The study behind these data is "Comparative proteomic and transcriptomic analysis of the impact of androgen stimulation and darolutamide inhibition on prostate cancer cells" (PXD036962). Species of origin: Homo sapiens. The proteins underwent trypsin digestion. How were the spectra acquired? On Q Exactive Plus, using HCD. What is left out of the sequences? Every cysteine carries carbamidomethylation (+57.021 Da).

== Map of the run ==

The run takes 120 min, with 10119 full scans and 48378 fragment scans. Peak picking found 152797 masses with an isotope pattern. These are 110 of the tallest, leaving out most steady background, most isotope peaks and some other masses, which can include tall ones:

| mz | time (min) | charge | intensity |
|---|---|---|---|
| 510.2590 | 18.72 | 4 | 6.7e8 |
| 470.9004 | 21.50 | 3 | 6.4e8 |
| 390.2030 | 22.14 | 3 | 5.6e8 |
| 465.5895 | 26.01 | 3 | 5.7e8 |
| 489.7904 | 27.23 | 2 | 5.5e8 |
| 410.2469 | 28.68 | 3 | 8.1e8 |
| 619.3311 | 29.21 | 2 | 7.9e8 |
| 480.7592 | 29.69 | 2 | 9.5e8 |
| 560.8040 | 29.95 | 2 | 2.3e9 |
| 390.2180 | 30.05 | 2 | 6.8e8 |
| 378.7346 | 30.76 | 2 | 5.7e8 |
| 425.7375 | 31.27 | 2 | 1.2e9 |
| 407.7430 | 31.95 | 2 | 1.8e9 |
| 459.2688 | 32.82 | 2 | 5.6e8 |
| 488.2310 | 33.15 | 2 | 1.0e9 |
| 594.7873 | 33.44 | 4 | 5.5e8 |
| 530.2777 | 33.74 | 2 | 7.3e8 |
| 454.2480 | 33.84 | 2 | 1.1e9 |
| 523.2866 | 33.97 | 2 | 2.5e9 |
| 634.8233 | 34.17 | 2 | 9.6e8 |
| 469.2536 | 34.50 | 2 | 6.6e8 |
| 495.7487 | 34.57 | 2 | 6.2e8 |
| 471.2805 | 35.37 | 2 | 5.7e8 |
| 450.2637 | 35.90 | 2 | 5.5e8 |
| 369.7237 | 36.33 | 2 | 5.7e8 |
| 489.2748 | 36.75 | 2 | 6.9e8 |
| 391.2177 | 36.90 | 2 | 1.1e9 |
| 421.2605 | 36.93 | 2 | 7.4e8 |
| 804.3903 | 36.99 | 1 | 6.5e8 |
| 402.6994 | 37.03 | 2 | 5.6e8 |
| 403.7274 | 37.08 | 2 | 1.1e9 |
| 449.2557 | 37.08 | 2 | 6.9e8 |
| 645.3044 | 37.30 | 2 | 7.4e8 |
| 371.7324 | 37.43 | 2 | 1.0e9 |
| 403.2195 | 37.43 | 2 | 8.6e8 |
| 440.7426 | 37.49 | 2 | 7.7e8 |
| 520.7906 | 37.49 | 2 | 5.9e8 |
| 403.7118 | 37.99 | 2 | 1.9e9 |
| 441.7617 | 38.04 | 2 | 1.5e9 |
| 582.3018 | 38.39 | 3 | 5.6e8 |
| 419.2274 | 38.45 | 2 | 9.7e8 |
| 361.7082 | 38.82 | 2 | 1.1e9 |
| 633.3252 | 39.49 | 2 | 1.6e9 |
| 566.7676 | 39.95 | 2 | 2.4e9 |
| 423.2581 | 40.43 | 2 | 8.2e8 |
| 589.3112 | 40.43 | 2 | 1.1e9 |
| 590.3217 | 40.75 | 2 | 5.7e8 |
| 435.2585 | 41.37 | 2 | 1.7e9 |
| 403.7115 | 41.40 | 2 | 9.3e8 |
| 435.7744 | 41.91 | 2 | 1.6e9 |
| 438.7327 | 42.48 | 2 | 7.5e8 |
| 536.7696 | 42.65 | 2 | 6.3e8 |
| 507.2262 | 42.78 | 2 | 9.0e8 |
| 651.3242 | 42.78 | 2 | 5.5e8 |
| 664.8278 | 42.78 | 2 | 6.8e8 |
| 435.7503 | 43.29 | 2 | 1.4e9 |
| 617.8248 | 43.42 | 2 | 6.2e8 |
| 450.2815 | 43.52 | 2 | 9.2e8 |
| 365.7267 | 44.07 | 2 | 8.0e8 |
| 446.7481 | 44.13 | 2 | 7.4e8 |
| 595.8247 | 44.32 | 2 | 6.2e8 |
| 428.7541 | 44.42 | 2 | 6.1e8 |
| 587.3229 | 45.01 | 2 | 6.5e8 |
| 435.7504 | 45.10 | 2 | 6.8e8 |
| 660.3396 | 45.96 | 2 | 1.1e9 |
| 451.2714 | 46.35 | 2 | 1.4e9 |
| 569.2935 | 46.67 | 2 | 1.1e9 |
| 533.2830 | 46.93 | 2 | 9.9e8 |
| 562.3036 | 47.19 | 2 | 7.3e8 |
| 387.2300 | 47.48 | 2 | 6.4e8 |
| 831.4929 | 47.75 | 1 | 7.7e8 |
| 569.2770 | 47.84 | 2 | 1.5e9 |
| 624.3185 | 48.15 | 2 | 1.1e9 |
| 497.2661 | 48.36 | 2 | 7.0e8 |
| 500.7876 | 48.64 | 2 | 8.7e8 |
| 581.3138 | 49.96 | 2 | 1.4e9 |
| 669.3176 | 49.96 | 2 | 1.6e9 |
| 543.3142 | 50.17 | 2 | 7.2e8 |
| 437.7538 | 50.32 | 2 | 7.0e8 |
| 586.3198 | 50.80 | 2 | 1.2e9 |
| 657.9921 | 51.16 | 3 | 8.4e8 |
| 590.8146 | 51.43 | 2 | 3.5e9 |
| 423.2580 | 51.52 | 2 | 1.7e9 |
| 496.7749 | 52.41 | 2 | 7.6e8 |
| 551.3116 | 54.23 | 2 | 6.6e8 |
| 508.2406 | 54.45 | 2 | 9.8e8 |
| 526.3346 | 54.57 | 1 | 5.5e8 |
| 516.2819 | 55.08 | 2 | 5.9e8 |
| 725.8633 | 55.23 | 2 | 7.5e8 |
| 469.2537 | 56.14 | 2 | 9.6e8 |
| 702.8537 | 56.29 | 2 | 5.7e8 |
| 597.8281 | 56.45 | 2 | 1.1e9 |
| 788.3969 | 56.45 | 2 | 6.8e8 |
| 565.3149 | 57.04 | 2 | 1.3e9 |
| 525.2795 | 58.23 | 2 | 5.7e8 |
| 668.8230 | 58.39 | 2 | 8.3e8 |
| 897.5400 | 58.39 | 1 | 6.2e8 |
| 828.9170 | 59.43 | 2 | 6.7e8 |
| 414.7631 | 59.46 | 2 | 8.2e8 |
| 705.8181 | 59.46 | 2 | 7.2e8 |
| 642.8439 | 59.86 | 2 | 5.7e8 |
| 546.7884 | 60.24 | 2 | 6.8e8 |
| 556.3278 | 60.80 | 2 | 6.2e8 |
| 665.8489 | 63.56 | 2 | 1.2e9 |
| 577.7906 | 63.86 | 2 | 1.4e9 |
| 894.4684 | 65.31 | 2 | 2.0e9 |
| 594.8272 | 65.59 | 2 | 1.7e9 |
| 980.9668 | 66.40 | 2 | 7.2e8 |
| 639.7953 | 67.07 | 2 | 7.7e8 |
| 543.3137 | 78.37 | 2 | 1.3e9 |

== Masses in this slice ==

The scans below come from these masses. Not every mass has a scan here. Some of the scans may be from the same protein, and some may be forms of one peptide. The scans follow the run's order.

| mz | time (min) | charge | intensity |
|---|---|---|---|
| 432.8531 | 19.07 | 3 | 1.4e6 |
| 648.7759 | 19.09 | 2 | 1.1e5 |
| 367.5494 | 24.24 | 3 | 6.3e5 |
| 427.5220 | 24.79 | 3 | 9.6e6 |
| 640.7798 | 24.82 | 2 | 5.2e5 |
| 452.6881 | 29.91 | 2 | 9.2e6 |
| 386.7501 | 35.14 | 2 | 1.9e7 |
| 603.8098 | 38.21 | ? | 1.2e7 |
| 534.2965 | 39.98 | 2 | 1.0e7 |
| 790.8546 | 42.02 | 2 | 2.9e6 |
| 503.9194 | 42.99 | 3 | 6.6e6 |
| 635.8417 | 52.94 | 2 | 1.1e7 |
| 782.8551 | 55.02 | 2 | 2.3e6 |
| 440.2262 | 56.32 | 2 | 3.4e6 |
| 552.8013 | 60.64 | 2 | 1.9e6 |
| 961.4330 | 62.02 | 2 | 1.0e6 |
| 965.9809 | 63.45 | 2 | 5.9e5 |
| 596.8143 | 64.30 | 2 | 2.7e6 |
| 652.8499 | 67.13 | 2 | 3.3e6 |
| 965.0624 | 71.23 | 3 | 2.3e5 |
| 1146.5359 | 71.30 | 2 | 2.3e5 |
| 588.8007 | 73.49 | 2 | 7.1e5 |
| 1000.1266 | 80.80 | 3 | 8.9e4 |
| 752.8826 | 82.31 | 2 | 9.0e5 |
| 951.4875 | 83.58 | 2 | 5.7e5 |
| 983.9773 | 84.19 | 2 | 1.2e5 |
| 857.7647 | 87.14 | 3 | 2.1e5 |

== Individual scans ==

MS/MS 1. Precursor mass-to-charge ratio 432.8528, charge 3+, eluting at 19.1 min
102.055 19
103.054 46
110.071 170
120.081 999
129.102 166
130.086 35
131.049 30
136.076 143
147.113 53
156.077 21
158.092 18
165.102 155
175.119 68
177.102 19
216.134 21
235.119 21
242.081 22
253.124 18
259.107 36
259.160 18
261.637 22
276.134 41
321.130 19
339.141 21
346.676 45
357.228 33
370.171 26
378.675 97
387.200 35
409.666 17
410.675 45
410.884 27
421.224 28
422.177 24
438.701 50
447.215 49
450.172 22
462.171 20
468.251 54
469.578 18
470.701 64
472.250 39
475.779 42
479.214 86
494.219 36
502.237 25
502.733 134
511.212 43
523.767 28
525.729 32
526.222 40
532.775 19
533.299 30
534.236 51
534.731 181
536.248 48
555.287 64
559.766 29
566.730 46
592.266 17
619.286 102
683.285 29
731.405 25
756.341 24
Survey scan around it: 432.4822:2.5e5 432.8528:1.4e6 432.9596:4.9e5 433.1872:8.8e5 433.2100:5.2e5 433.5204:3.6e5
Candidate: FQSNHM[Oxidation]DM[Oxidation]VR
Chance of being right: 99%
Other contenders: n/a
Peaks accounted for: 120.081 [immonium F] | 110.071 [immonium H] | 619.286 [y5-CH4SO] | 378.675 [y6-CH4SO++] | 479.214 [y8-CH4SO++] | 175.119 [y1] | 536.248 [y4] | 566.730 [y9-NH3++] | 410.675 [y6++] | 511.212 [y8++] | 276.134 [b2] | 472.250 [y4-CH4SO] | 259.107 [b2-NH3] | 683.285 [y5] | 421.224 [y3] | 756.341 [y6-CH4SO] | 339.141 [SNH internal] | 321.130 [SNH-H2O internal] | 158.092 [y1-NH3]

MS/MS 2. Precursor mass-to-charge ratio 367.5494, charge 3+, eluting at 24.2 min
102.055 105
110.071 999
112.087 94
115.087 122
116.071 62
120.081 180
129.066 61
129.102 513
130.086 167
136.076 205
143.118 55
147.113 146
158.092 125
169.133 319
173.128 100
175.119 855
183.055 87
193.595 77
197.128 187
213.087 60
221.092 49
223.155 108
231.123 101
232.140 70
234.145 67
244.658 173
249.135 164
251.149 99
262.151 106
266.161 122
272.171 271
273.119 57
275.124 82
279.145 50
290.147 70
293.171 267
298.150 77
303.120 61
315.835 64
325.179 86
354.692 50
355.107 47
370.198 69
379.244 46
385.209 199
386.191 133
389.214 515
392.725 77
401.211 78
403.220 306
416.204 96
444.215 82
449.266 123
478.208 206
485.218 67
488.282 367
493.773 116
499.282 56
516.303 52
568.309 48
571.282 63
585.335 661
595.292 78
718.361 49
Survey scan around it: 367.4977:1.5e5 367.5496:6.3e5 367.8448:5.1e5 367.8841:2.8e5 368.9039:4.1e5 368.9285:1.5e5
Candidate: KHHIPVVDR
Chance of being right: 99%
Other contenders: n/a
Peaks accounted for: 110.071 [immonium H] | 175.119 [y1] | 585.335 [y5] | 389.214 [y3] | 488.282 [y4] | 169.133 [PV-CO internal] | 403.220 [b3] | 293.171 [y5++] | 385.209 [b3-H2O] | 197.128 [PV internal] | 249.135 [b2-NH3] | 386.191 [b3-NH3] | 158.092 [y1-NH3] | 266.161 [b2] | 223.155 [HI-CO internal] | 251.149 [HI internal] | 112.087 [immonium R-NH3] | 275.124 [HH internal] | 290.147 [y2] | 273.119 [y2-NH3] | 499.282 [b4-NH3] | 516.303 [b4] | 568.309 [y5-NH3]

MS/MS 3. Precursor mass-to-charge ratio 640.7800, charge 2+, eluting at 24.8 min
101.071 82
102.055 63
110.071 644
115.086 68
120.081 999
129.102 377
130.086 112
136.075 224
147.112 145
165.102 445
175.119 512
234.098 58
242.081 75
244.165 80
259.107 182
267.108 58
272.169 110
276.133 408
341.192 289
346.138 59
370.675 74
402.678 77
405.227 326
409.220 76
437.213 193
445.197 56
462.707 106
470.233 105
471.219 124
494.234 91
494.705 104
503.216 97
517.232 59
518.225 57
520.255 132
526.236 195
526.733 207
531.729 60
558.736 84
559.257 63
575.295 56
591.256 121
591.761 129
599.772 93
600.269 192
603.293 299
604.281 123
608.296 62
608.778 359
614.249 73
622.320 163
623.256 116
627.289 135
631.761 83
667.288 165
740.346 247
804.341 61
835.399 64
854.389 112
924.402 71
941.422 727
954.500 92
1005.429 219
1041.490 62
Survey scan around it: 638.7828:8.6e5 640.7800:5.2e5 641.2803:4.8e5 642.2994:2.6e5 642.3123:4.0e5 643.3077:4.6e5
Relative to scan 1, this peptide measures about 15.99 Da lighter. Shared peaks include that scan's b2 and y1. Shifted by that mass, divided by the ion's charge: scan 1's y3 to 405.227, y4 to 520.255, y5 to 667.288, y6++ to 402.678, y8++ to 503.216.
Candidate: FQSNHM[Oxidation]DMVR
Chance of being right: 99%
Other contenders: n/a
Peaks accounted for: 120.081 [immonium F] | 941.422 [y8-CH4SO] | 110.071 [immonium H] | 175.119 [y1] | 276.133 [b2] | 608.778 [precursor-CH4SO++] | 405.227 [y3] | 603.293 [y5-CH4SO] | 740.346 [y6-CH4SO] | 1005.429 [y8] | 259.107 [b2-NH3] | 667.288 [y5] | 520.255 [y4] | 471.219 [y8-CH4SO++] | 854.389 [y7-CH4SO] | 494.705 [y8-NH3++] | 503.216 [y8++] | 558.736 [y9-NH3++] | 101.071 [immonium Q] | 402.678 [y6++] | 804.341 [y6] | 346.138 [b3-NH3]

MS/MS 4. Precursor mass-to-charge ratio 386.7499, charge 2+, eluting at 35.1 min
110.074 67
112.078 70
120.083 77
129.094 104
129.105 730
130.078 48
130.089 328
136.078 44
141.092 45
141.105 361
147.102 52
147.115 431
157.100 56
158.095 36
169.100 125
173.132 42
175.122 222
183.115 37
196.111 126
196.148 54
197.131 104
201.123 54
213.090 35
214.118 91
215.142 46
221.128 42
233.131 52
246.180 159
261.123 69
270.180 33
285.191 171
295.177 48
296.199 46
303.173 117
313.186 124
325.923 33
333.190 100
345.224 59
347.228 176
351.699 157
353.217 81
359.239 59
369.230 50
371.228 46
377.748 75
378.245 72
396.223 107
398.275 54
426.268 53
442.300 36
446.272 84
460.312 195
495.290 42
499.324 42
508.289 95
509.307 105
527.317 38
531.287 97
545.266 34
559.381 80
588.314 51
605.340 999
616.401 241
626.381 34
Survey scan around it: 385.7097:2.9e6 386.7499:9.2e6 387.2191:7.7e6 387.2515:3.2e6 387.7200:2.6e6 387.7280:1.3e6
Candidate: [Formyl]-KGVITVK
Chance of being right: 85%
Other contenders: none of these (confidence 15%)
Peaks accounted for: 616.401 [y6] | 460.312 [y4] | 347.228 [y3] | 285.191 [a3] | 246.180 [y2] | 313.186 [b3] | 509.307 [b5-H2O] | 214.118 [b2] | 559.381 [y5] | 377.748 [precursor-H2O++] | 398.275 [a4] | 201.123 [TV internal] | 426.268 [b4] | 295.177 [b3-H2O] | 371.228 [GVIT internal] | 499.324 [a5] | 527.317 [b5] | 442.300 [y4-H2O] | 626.381 [b6] | 270.180 [GVI internal]

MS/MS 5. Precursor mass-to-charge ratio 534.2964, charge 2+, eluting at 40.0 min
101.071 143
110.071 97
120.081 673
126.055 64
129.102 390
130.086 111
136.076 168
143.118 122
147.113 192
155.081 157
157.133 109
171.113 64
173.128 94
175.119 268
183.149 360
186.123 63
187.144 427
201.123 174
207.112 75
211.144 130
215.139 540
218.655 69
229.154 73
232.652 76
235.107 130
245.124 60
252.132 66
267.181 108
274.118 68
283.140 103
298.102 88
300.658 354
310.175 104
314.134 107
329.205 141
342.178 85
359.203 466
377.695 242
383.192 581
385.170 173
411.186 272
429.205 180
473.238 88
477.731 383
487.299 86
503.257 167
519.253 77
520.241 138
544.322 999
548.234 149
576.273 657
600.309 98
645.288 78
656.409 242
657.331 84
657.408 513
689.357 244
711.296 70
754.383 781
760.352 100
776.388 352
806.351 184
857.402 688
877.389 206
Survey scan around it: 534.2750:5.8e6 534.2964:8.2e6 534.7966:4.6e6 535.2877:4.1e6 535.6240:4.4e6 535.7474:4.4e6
Candidate: [Gln->pyro-Glu]-QADIIGKPSR
Chance of being right: 90%
Other contenders: n/a
Peaks accounted for: 544.322 [y5] | 383.192 [a4] | 657.408 [y6] | 359.203 [y3] | 411.186 [b4] | 175.119 [y1] | 155.081 [a2] | 101.071 [immonium Q] | 329.205 [y6++] | 298.102 [b3] | 487.299 [y4] | 342.178 [y3-NH3] | 245.124 [y2-NH3]
Another precursor seems to contribute: TLVPGPPGSSR [z=2] - 215.139 [b2] | 503.257 [y5] | 600.309 [y6] | 657.331 [y7] | 754.383 [y8]

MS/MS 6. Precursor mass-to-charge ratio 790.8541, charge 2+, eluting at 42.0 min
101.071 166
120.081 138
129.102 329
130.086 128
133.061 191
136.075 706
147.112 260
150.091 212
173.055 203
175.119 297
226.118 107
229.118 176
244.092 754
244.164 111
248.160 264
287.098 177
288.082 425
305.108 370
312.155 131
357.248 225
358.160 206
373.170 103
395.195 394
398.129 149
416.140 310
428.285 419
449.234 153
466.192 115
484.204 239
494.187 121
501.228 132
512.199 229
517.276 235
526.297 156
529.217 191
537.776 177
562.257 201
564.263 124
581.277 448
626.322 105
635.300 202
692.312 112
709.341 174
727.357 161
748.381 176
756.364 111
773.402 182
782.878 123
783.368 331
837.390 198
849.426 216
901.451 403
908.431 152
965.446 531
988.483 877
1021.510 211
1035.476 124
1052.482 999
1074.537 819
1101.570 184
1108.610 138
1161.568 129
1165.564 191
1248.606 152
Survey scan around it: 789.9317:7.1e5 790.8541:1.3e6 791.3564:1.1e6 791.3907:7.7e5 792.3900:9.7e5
Candidate: GDDQLSGAQQWM[Oxidation]TK
Chance of being right: 99%
Other contenders: n/a
Peaks accounted for: 1052.482 [y9] | 988.483 [y9-CH4SO] | 965.446 [y8] | 581.277 [y4] | 288.082 [b3] | 901.451 [y8-CH4SO] | 395.195 [y3] | 129.102 [y1-H2O] | 416.140 [b4] | 248.160 [y2] | 147.112 [y1] | 517.276 [y4-CH4SO] | 512.199 [b5-NH3] | 173.055 [b2] | 837.390 [y6] | 1165.564 [y10] | 1101.570 [y10-CH4SO] | 101.071 [immonium Q] | 908.431 [y7] | 398.129 [b4-H2O] | 130.086 [y1-NH3] | 692.312 [y5-NH3]
Another precursor seems to contribute: IGYSSPQTLADQSSK [z=2] - 449.234 [y4] | 564.263 [y5] | 635.300 [y6] | 748.381 [y7] | 849.426 [y8] | 1074.537 [y10] | 1161.568 [y11] | 1248.606 [y12]

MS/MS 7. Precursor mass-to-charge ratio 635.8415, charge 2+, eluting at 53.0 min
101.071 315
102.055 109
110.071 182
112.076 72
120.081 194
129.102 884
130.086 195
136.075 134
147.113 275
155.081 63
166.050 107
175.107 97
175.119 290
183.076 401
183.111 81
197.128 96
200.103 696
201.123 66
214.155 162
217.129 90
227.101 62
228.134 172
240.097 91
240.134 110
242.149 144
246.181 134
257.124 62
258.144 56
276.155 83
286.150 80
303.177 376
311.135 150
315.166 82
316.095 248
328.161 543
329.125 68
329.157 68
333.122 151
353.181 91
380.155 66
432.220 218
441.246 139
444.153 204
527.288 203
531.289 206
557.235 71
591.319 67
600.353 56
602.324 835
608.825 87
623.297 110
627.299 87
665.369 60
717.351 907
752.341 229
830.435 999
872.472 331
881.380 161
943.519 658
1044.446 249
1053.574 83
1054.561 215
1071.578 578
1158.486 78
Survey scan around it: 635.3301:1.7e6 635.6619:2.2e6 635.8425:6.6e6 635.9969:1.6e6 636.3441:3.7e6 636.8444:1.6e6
Candidate: AQQLLDAVEQR
Chance of being right: 99%
Other contenders: n/a
Peaks accounted for: 830.435 [y7] | 717.351 [y6] | 602.324 [y5] | 200.103 [b2] | 943.519 [y8] | 1071.578 [y9] | 328.161 [b3] | 183.076 [b2-NH3] | 303.177 [y2] | 101.071 [immonium Q] | 175.119 [y1] | 432.220 [y3] | 1054.561 [y9-NH3] | 531.289 [y4] | 527.288 [y9-H2O++] | 214.155 [QL-CO internal] | 311.135 [b3-NH3] | 242.149 [QL internal] | 441.246 [b4] | 102.055 [immonium E] | 1053.574 [y9-H2O] | 286.150 [y2-NH3] | 591.319 [y10-H2O++] | 257.124 [QQ internal]
Another precursor seems to contribute: INYEESMMVR [z=2] - 228.134 [b2] | 623.297 [y5] | 752.341 [y6] | 881.380 [y7] | 1044.446 [y8] | 1158.486 [y9]

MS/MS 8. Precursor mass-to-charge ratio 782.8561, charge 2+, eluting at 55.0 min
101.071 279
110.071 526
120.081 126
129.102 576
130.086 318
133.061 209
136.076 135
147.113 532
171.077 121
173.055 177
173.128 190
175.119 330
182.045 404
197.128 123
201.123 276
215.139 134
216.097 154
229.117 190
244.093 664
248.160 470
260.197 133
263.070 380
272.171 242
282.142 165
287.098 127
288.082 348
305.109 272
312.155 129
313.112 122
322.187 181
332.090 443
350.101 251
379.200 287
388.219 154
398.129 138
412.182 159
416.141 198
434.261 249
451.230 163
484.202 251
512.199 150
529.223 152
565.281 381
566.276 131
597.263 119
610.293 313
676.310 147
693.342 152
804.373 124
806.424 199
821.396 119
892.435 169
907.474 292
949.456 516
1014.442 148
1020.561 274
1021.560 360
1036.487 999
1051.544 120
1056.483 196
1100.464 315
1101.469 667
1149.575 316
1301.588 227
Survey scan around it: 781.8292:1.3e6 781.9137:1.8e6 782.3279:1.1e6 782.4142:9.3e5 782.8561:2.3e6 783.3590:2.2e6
Compared with scan 6, the neutral mass is about 16.00 Da lighter. Recurring here: scan 6's b2, b3, b4, y1 and y2. Moved by the same mass: that scan's y3 to 379.200, y4 to 565.281, y6 to 821.396, y7 to 892.435, y8 to 949.456.
Candidate: GDDQLSGAQQWMTK
Chance of being right: 99%
Other contenders: n/a
Peaks accounted for: 1036.487 [y9] | 129.102 [y1-H2O] | 147.113 [y1] | 949.456 [y8] | 248.160 [y2] | 565.281 [y4] | 288.082 [b3] | 130.086 [y1-NH3] | 1149.575 [y10] | 379.200 [y3] | 101.071 [immonium Q] | 416.141 [b4] | 173.055 [b2] | 892.435 [y7] | 216.097 [SGA internal] | 693.342 [y5] | 529.223 [b5] | 512.199 [b5-NH3] | 676.310 [y5-NH3] | 398.129 [b4-H2O] | 804.373 [y6-NH3] | 821.396 [y6]

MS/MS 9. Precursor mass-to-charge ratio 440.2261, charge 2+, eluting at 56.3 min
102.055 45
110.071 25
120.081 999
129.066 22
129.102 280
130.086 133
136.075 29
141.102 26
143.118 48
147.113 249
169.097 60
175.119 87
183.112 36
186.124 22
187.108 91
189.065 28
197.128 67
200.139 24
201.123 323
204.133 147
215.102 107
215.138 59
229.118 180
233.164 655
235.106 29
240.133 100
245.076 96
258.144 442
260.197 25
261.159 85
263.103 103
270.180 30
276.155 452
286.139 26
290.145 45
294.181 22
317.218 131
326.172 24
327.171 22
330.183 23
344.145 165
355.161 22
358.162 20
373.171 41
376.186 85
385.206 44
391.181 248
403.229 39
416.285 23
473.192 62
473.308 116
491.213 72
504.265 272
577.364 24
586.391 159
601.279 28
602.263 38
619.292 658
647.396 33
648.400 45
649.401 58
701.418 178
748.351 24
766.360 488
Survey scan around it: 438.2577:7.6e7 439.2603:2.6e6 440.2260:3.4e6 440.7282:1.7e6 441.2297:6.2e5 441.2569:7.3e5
Candidate: LFDLDEK
Chance of being right: 99%
Other contenders: n/a
Peaks accounted for: 120.081 [immonium F] | 619.292 [y5] | 233.164 [a2] | 766.360 [y6] | 276.155 [y2] | 258.144 [y2-H2O] | 201.123 [DL-CO internal] | 129.102 [y1-H2O] | 504.265 [y4] | 147.113 [y1] | 391.181 [y3] | 229.118 [DL internal] | 344.145 [DLD internal] | 130.086 [y1-NH3] | 263.103 [FD internal] | 245.076 [DE internal] | 376.186 [b3] | 261.159 [b2] | 491.213 [FDLD internal] | 102.055 [immonium E] | 373.171 [y3-H2O] | 602.263 [y5-NH3] | 235.106 [FD-CO internal] | 601.279 [y5-H2O] | 748.351 [y6-H2O] | 358.162 [LDE internal]

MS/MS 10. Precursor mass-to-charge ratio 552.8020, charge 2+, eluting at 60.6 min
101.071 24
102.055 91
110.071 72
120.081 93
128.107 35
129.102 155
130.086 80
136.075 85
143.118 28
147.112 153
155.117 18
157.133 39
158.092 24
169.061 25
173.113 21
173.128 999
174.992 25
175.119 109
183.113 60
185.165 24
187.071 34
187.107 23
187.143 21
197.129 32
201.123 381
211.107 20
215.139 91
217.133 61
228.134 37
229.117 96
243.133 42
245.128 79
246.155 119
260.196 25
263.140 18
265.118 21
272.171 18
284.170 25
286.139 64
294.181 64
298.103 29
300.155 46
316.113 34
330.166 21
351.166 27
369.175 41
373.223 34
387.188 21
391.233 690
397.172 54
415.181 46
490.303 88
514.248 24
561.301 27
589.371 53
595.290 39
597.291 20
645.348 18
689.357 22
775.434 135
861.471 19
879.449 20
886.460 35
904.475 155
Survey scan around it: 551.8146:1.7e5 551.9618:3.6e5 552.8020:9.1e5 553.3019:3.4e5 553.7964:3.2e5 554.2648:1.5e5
Candidate: SLEGEVVPFK
Chance of being right: 99%
Other contenders: n/a
Peaks accounted for: 173.128 [a2] | 391.233 [y3] | 201.123 [b2] | 904.475 [y8] | 129.102 [y1-H2O] | 147.112 [y1] | 775.434 [y7] | 229.117 [EV internal] | 120.081 [immonium F] | 102.055 [immonium E] | 215.139 [LE-CO internal] | 490.303 [y4] | 130.086 [y1-NH3] | 245.128 [PF internal] | 286.139 [GEV internal] | 294.181 [y2] | 217.133 [PF-CO internal] | 183.113 [b2-H2O] | 589.371 [y5] | 300.155 [LEG internal] | 415.181 [EGEV internal] | 243.133 [LE internal] | 369.175 [b4-H2O] | 886.460 [y8-H2O] | 316.113 [EGE internal] | 373.223 [y3-H2O] | 187.071 [EG internal] | 197.129 [VP internal] | 298.103 [EGE-H2O internal] | 169.061 [EG-H2O internal] | 330.166 [b3] | 387.188 [b4] | 211.107 [EV-H2O internal] | 597.291 [b6-H2O]

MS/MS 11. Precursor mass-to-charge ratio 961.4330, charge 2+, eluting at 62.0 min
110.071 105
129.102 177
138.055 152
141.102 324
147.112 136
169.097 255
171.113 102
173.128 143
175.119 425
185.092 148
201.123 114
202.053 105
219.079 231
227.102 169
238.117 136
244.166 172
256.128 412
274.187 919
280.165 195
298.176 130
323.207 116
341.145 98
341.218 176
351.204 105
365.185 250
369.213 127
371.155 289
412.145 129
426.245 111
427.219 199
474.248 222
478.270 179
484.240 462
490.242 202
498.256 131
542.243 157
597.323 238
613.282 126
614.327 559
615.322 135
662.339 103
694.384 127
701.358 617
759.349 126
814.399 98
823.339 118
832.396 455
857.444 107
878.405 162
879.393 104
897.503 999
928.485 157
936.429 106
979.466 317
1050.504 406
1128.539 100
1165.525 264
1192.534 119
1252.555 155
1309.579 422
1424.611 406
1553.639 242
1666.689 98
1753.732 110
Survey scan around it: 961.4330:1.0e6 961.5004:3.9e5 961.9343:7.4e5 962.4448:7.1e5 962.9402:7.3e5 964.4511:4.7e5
Candidate: APSLEDGSDAFMSPQDVR
Chance of being right: 99%
Other contenders: n/a
Peaks accounted for: 274.187 [y2] | 701.358 [y6] | 614.327 [y5] | 832.396 [y7] | 175.119 [y1] | 1309.579 [y12] | 256.128 [b3] | 1050.504 [y9] | 1424.611 [y13] | 141.102 [a2] | 979.466 [y8] | 1165.525 [y10] | 169.097 [b2] | 1553.639 [y14] | 219.079 [MS internal] | 427.219 [PSLE internal] | 280.165 [PSL-H2O internal] | 341.218 [a4] | 542.243 [PSLED internal] | 1252.555 [y11] | 185.092 [PS internal] | 173.128 [SL-CO internal] | 238.117 [b3-H2O] | 498.256 [b5] | 298.176 [PSL internal] | 369.213 [b4] | 613.282 [b6] | 201.123 [SL internal] | 351.204 [b4-H2O] | 341.145 [PQD internal]

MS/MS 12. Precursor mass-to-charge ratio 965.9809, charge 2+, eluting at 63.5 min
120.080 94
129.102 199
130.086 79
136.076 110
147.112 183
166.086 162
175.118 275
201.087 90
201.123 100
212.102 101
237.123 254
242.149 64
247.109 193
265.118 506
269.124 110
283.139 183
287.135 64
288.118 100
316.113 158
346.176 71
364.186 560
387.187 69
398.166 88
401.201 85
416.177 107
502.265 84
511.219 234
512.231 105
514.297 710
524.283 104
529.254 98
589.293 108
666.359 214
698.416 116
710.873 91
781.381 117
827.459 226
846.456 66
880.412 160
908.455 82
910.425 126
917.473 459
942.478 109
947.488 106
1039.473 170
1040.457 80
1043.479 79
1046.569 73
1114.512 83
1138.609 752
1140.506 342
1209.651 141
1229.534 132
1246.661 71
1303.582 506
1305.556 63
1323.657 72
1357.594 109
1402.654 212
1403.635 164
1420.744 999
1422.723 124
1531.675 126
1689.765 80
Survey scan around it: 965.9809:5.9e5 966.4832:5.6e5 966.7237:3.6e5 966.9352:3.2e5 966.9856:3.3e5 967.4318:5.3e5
Candidate: TYVM[Oxidation]PNAPVDEAIPLER
Chance of being right: 99%
Other contenders: n/a
Peaks accounted for: 1420.744 [y13] | 1138.609 [y10] | 514.297 [y4] | 364.186 [b3] | 265.118 [b2] | 175.118 [y1] | 237.123 [a2] | 511.219 [b4] | 827.459 [y7] | 247.109 [b2-H2O] | 283.139 [PNA internal] | 316.113 [DEA internal] | 1209.651 [y11] | 698.416 [y6] | 136.076 [immonium Y] | 942.478 [y8] | 512.231 [PVDEA internal] | 212.102 [PN internal] | 710.873 [y13++] | 201.087 [EA internal] | 346.176 [b3-H2O] | 287.135 [y2-NH3]
Another precursor seems to contribute: GAISAEVYTEEDAASYVR [z=2] - 242.149 [b3] | 524.283 [y4] | 666.359 [y6] | 781.381 [y7] | 910.425 [y8] | 1039.473 [y9] | 1303.582 [y11] | 1689.765 [y15]

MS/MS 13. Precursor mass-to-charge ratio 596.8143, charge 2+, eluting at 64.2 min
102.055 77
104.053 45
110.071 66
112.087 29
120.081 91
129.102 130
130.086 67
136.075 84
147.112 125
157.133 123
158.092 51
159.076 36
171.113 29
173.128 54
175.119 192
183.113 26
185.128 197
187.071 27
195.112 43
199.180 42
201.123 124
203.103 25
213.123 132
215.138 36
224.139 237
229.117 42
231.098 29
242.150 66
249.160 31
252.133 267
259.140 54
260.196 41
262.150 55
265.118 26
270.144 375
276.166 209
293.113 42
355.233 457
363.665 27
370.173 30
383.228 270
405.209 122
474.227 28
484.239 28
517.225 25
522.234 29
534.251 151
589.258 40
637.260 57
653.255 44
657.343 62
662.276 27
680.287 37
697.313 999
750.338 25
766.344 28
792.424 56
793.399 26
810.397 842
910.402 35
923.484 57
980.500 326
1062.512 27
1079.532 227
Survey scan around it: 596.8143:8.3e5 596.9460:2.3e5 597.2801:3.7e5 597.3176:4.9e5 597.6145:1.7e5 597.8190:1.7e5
Candidate: IAGLYEEIER
Chance of being right: 50%
Other contenders: none of these (confidence 50%)
Peaks accounted for: 355.233 [b4] | 224.139 [b3-H2O] | 1079.532 [y9] | 185.128 [b2] | 175.119 [y1] | 157.133 [a2] | 405.209 [AGLY internal] | 136.075 [immonium Y] | 102.055 [immonium E] | 242.150 [b3] | 158.092 [y1-NH3] | 112.087 [immonium R-NH3] | 1062.512 [y9-NH3]

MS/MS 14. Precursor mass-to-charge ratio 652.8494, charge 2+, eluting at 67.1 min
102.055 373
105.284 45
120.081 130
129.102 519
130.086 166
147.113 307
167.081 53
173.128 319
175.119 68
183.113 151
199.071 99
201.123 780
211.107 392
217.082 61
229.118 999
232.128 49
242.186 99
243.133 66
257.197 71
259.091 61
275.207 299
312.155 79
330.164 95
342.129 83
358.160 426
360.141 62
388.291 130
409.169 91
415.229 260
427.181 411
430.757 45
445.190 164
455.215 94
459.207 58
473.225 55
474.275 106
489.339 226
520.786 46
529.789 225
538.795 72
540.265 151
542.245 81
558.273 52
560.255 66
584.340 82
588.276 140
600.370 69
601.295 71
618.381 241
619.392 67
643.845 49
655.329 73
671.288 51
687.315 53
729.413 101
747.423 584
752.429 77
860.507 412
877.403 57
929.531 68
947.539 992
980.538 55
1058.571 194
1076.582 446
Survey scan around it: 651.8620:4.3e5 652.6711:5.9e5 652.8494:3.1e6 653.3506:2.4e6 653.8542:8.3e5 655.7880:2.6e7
Candidate: [Formyl]-TVESLEETLKK
Chance of being right: 90%
Other contenders: n/a
Peaks accounted for: 229.118 [b2] | 947.539 [y8] | 201.123 [a2] | 747.423 [y6] | 129.102 [y1-H2O] | 1076.582 [y9] | 358.160 [b3] | 860.507 [y7] | 427.181 [b4-H2O] | 211.107 [b2-H2O] | 102.055 [a1] | 147.113 [y1] | 275.207 [y2] | 618.381 [y5] | 489.339 [y4] | 529.789 [y9-H2O++] | 1058.571 [y9-H2O] | 130.086 [y1-NH3] | 445.190 [b4] | 540.265 [b5-H2O] | 388.291 [y3] | 474.275 [y8++] | 729.413 [y6-H2O] | 199.071 [ES-H2O internal] | 242.186 [LK internal] | 330.164 [a3] | 342.129 [EET-H2O internal] | 538.795 [y9++] | 257.197 [y2-H2O] | 600.370 [y5-H2O] | 929.531 [y8-H2O] | 243.133 [LE internal] | 360.141 [EET internal] | 259.091 [EE internal] | 217.082 [ES internal] | 459.207 [ESLE internal] | 473.225 [LEET internal] | 687.315 [b6] | 558.273 [b5] | 643.845 [precursor-H2O++] | 430.757 [y7++]

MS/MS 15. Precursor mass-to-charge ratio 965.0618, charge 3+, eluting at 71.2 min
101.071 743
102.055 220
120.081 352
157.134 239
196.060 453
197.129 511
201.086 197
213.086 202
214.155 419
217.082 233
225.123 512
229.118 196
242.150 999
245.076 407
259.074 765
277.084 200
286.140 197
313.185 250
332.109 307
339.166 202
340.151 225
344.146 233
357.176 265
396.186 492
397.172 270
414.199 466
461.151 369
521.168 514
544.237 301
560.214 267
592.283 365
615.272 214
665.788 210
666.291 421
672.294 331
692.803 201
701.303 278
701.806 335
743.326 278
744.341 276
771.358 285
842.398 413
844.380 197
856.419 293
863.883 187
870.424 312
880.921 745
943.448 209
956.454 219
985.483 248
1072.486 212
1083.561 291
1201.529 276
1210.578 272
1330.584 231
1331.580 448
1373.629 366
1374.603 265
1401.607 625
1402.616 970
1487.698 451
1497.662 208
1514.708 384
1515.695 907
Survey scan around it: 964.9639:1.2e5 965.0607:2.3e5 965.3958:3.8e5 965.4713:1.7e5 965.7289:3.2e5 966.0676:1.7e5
Candidate: EM[Oxidation]FDAEYDEGESTYFDDLKGEMQK
Chance of being right: 60%
Other contenders: none of these (confidence 40%)
Peaks accounted for: 259.074 [b2-H2O] | 101.071 [immonium Q] | 521.168 [b4-H2O] | 1373.629 [y11] | 592.283 [y5] | 120.081 [immonium F] | 1210.578 [y10] | 102.055 [a1] | 213.086 [b2-CH4SO] | 277.084 [b2]

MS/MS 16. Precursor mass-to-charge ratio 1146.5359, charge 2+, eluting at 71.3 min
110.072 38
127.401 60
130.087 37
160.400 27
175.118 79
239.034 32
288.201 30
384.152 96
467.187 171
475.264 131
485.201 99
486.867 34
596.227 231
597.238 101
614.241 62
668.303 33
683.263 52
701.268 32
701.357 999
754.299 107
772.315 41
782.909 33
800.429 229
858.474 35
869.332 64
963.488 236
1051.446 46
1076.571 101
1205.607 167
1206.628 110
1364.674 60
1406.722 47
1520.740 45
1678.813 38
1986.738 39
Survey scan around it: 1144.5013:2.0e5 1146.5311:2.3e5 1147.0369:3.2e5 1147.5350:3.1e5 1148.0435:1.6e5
Candidate: [Gln->pyro-Glu]-QNSATESADSIEIYVPEAQTR
Chance of being right: 99%
Other contenders: n/a
Peaks accounted for: 701.357 [y6] | 963.488 [y8] | 596.227 [b6-H2O] | 800.429 [y7] | 467.187 [b5-H2O] | 1205.607 [y10] | 475.264 [y4] | 754.299 [b8-H2O] | 1076.571 [y9] | 485.201 [b5] | 384.152 [b4] | 175.118 [y1] | 869.332 [b9-H2O] | 614.241 [b6] | 683.263 [b7-H2O] | 1520.740 [y13] | 772.315 [b8] | 1678.813 [y15] | 701.268 [b7]

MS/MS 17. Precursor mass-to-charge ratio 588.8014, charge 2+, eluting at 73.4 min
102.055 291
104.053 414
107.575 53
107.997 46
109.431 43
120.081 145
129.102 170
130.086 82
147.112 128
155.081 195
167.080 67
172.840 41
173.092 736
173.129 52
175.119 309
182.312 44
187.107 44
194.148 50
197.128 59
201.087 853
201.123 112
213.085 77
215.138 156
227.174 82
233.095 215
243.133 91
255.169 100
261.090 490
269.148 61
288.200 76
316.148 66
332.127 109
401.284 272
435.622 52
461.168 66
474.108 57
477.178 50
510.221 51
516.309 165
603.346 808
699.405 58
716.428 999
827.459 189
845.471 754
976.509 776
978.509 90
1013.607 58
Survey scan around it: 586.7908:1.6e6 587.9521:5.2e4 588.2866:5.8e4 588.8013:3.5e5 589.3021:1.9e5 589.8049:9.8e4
Candidate: AEMELSDLIR
Chance of being right: 99%
Other contenders: n/a
Peaks accounted for: 716.428 [y6] | 201.087 [b2] | 603.346 [y5] | 976.509 [y8] | 845.471 [y7] | 173.092 [a2] | 261.090 [EM internal] | 104.053 [immonium M] | 175.119 [y1] | 102.055 [immonium E] | 401.284 [y3] | 233.095 [EM-CO internal] | 827.459 [y7-H2O] | 516.309 [y4] | 215.138 [EL-CO internal] | 201.123 [LS internal] | 332.127 [b3] | 243.133 [EL internal] | 227.174 [LI internal] | 288.200 [y2] | 461.168 [b4] | 316.148 [LSD internal] | 699.405 [y6-NH3] | 173.129 [LS-CO internal]

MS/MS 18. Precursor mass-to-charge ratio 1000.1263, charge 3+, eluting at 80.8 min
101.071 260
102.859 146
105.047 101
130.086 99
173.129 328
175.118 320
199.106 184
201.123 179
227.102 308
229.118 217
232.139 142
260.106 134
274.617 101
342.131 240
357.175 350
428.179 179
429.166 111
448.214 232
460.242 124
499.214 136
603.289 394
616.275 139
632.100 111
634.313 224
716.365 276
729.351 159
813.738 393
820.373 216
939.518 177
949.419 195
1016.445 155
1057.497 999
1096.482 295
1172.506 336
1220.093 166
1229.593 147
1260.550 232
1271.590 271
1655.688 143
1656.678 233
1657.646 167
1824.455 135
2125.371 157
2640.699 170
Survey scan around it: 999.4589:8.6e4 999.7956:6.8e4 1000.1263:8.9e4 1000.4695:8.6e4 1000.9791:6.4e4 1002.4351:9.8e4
Candidate: DGSEGVKDVELVLPEDSMFEDASVSEGR at M+2
Chance of being right: 90%
Other contenders: n/a
Peaks accounted for: 175.118 [y1] | 1096.482 [y10] | 1656.678 [y15 isotope] | 448.214 [y4] | 634.313 [y6] | 820.373 [y8] | 949.419 [y9] | 1016.445 [b10] | 1655.688 [y15] | 232.139 [y2]

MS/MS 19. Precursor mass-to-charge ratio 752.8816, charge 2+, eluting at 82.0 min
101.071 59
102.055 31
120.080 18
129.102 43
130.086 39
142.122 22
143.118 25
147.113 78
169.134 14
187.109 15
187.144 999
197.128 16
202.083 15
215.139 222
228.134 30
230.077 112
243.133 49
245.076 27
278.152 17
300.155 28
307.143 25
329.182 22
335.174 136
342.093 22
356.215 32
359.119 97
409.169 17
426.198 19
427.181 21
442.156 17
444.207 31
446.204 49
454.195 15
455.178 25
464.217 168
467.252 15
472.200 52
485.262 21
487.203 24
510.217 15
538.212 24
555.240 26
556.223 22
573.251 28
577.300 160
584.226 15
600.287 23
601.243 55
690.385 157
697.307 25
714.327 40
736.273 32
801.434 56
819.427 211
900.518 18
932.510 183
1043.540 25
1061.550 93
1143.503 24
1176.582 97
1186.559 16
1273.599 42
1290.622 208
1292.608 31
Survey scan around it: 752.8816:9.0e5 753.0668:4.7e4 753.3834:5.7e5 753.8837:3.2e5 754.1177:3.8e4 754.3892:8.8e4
Candidate: TLNDELEIIEGMK
Chance of being right: 99%
Other contenders: n/a
Peaks accounted for: 187.144 [a2] | 215.139 [b2] | 819.427 [y7] | 1290.622 [y11] | 932.510 [y8] | 464.217 [y4] | 577.300 [y5] | 690.385 [y6] | 335.174 [y3] | 230.077 [ND internal] | 359.119 [NDE internal] | 1176.582 [y10] | 1061.550 [y9] | 147.113 [y1] | 472.200 [LNDE internal] | 243.133 [EL internal] | 446.204 [y4-H2O] | 129.102 [y1-H2O] | 1273.599 [y11-NH3] | 130.086 [y1-NH3] | 356.215 [LEI internal] | 444.207 [b4] | 102.055 [immonium E] | 228.134 [LN internal] | 300.155 [IEG internal] | 573.251 [b5] | 245.076 [DE internal] | 555.240 [b5-H2O] | 1043.540 [y9-H2O] | 487.203 [DELE internal] | 556.223 [b5-NH3] | 329.182 [b3] | 427.181 [b4-NH3] | 485.262 [ELEI internal] | 426.198 [b4-H2O] | 278.152 [y2] | 197.128 [b2-H2O] | 202.083 [ND-CO internal]

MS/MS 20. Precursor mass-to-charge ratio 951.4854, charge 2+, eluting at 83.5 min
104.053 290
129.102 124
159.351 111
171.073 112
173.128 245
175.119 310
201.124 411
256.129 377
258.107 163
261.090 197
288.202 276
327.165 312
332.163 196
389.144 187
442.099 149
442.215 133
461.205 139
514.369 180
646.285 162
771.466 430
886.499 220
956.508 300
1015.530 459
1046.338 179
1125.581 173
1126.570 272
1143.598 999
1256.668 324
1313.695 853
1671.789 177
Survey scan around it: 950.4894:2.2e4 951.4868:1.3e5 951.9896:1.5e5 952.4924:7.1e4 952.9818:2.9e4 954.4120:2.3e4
Candidate: SLMEQGIQEDEQLLLR
Chance of being right: 99%
Other contenders: n/a
Peaks accounted for: 1143.598 [y9] | 1313.695 [y11] | 1015.530 [y8] | 771.466 [y6] | 201.124 [b2] | 175.119 [y1] | 104.053 [immonium M] | 288.202 [y2] | 1126.570 [y9-NH3] | 173.128 [a2] | 886.499 [y7] | 261.090 [ME internal] | 332.163 [b3] | 389.144 [MEQ internal] | 514.369 [y4] | 1125.581 [y9-H2O] | 258.107 [EQ internal] | 646.285 [b6] | 461.205 [b4]

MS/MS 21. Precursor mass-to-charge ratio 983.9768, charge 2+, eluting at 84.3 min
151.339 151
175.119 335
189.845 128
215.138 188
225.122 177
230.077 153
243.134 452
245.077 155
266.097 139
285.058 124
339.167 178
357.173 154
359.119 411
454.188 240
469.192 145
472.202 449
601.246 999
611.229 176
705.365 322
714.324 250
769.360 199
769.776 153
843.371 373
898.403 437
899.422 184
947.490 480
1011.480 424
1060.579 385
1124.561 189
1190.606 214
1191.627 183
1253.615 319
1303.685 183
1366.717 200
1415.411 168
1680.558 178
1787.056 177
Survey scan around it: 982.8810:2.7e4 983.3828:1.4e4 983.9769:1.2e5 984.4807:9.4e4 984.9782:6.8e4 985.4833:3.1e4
Candidate: [Formyl]-TLNDELEIIEGM[Oxidation]KFDR
Chance of being right: 90%
Other contenders: n/a
Peaks accounted for: 601.246 [b5] | 947.490 [y8-CH4SO] | 243.134 [b2] | 472.202 [b4] | 898.403 [y7] | 1011.480 [y8] | 359.119 [NDE internal] | 1060.579 [y9-CH4SO] | 843.371 [b7] | 175.119 [y1] | 705.365 [y6-CH4SO] | 1253.615 [y10] | 714.324 [b6] | 454.188 [b4-H2O] | 1366.717 [y11] | 769.360 [y6] | 1124.561 [y9] | 215.138 [a2] | 339.167 [b3-H2O] | 225.122 [b2-H2O] | 245.077 [DE internal] | 357.173 [b3] | 230.077 [ND internal]

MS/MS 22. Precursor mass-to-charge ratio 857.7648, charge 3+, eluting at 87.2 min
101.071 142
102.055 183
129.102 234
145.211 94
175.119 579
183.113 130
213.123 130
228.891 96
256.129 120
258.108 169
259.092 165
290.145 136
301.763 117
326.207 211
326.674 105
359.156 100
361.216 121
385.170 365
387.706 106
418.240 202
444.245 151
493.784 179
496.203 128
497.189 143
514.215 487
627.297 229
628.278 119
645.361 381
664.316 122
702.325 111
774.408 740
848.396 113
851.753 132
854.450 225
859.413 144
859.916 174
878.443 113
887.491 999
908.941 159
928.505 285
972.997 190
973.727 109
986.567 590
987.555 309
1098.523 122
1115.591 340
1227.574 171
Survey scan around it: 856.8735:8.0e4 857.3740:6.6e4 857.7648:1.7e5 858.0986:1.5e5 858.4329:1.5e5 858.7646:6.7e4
Candidate: [Formyl]-LNEELKVDEETQEVLENLKDR
Chance of being right: 90%
Other contenders: n/a
Peaks accounted for: 887.491 [y7] | 774.408 [y6] | 986.567 [y8] | 175.119 [y1] | 514.215 [b4] | 645.361 [y5] | 385.170 [b3] | 1115.591 [y9] | 627.297 [b5] | 854.450 [b7] | 418.240 [y3] | 972.997 [y16++] | 102.055 [immonium E] | 493.784 [y8++] | 859.916 [y14++ isotope] | 1227.574 [b10] | 258.108 [QE internal] | 259.092 [EE internal] | 908.941 [y15++] | 444.245 [y7++] | 859.413 [y14++] | 497.189 [b4-NH3] | 101.071 [immonium Q] | 290.145 [y2] | 851.753 [precursor-H2O+++] | 496.203 [b4-H2O] | 1098.523 [b9] | 256.129 [b2] | 387.706 [y6++] | 359.156 [ETQ internal]

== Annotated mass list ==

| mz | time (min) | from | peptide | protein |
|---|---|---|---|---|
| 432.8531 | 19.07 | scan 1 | FQSNHM[Oxidation]DM[Oxidation]VR | MTHFS |
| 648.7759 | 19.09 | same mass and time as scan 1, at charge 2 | FQSNHM[Oxidation]DM[Oxidation]VR | MTHFS |
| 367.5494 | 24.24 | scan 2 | KHHIPVVDR | BMS1 |
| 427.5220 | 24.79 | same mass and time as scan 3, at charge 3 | FQSNHM[Oxidation]DMVR | MTHFS |
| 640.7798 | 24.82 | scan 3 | FQSNHM[Oxidation]DMVR | MTHFS |
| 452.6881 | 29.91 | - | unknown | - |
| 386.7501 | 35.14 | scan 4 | [Formyl]-KGVITVK | HSPD1 |
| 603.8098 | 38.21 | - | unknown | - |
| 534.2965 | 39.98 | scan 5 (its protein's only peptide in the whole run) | [Gln->pyro-Glu]-QADIIGKPSR | PGP (rests on one peptide) |
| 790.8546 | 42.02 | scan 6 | GDDQLSGAQQWM[Oxidation]TK | PRCC |
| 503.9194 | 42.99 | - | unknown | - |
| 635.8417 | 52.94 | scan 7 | AQQLLDAVEQR | C1orf122 |
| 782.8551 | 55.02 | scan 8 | GDDQLSGAQQWMTK | PRCC |
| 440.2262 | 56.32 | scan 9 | LFDLDEK | SAAL1 |
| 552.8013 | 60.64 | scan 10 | SLEGEVVPFK | DYNC2H1 |
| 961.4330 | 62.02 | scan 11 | APSLEDGSDAFMSPQDVR | SLC43A1 |
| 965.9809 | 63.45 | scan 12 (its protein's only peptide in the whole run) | TYVM[Oxidation]PNAPVDEAIPLER | ENDOG (rests on one peptide) |
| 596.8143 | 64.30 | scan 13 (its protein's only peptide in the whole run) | IAGLYEEIER (only a guess) | ATP8B4, if the peptide is right (rests on one peptide) |
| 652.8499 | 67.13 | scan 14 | [Formyl]-TVESLEETLKK | PTGR1 |
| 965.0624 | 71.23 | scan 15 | EM[Oxidation]FDAEYDEGESTYFDDLKGEMQK (uncertain) | BMS1, if the peptide is right |
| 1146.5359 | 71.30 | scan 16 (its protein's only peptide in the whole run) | [Gln->pyro-Glu]-QNSATESADSIEIYVPEAQTR | DLGAP4 (rests on one peptide) |
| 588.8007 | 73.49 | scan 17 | AEMELSDLIR | PKD2 |
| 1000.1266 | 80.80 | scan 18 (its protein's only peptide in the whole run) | DGSEGVKDVELVLPEDSMFEDASVSEGR at M+2 | ANKIB1 (rests on one peptide) |
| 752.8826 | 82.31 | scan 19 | TLNDELEIIEGMK | HSPD1 |
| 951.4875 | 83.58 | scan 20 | SLMEQGIQEDEQLLLR | FERMT1 |
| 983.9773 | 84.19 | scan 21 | [Formyl]-TLNDELEIIEGM[Oxidation]KFDR | HSPD1 |
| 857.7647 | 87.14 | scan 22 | [Formyl]-LNEELKVDEETQEVLENLKDR | SDF4 |

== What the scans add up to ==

- Scans 4, 19 and 21: 3 peptides of 60 kDa heat shock protein, mitochondrial (HSPD1, P10809). These scans cover residues 196-202 and 206-221 of its 573 residues.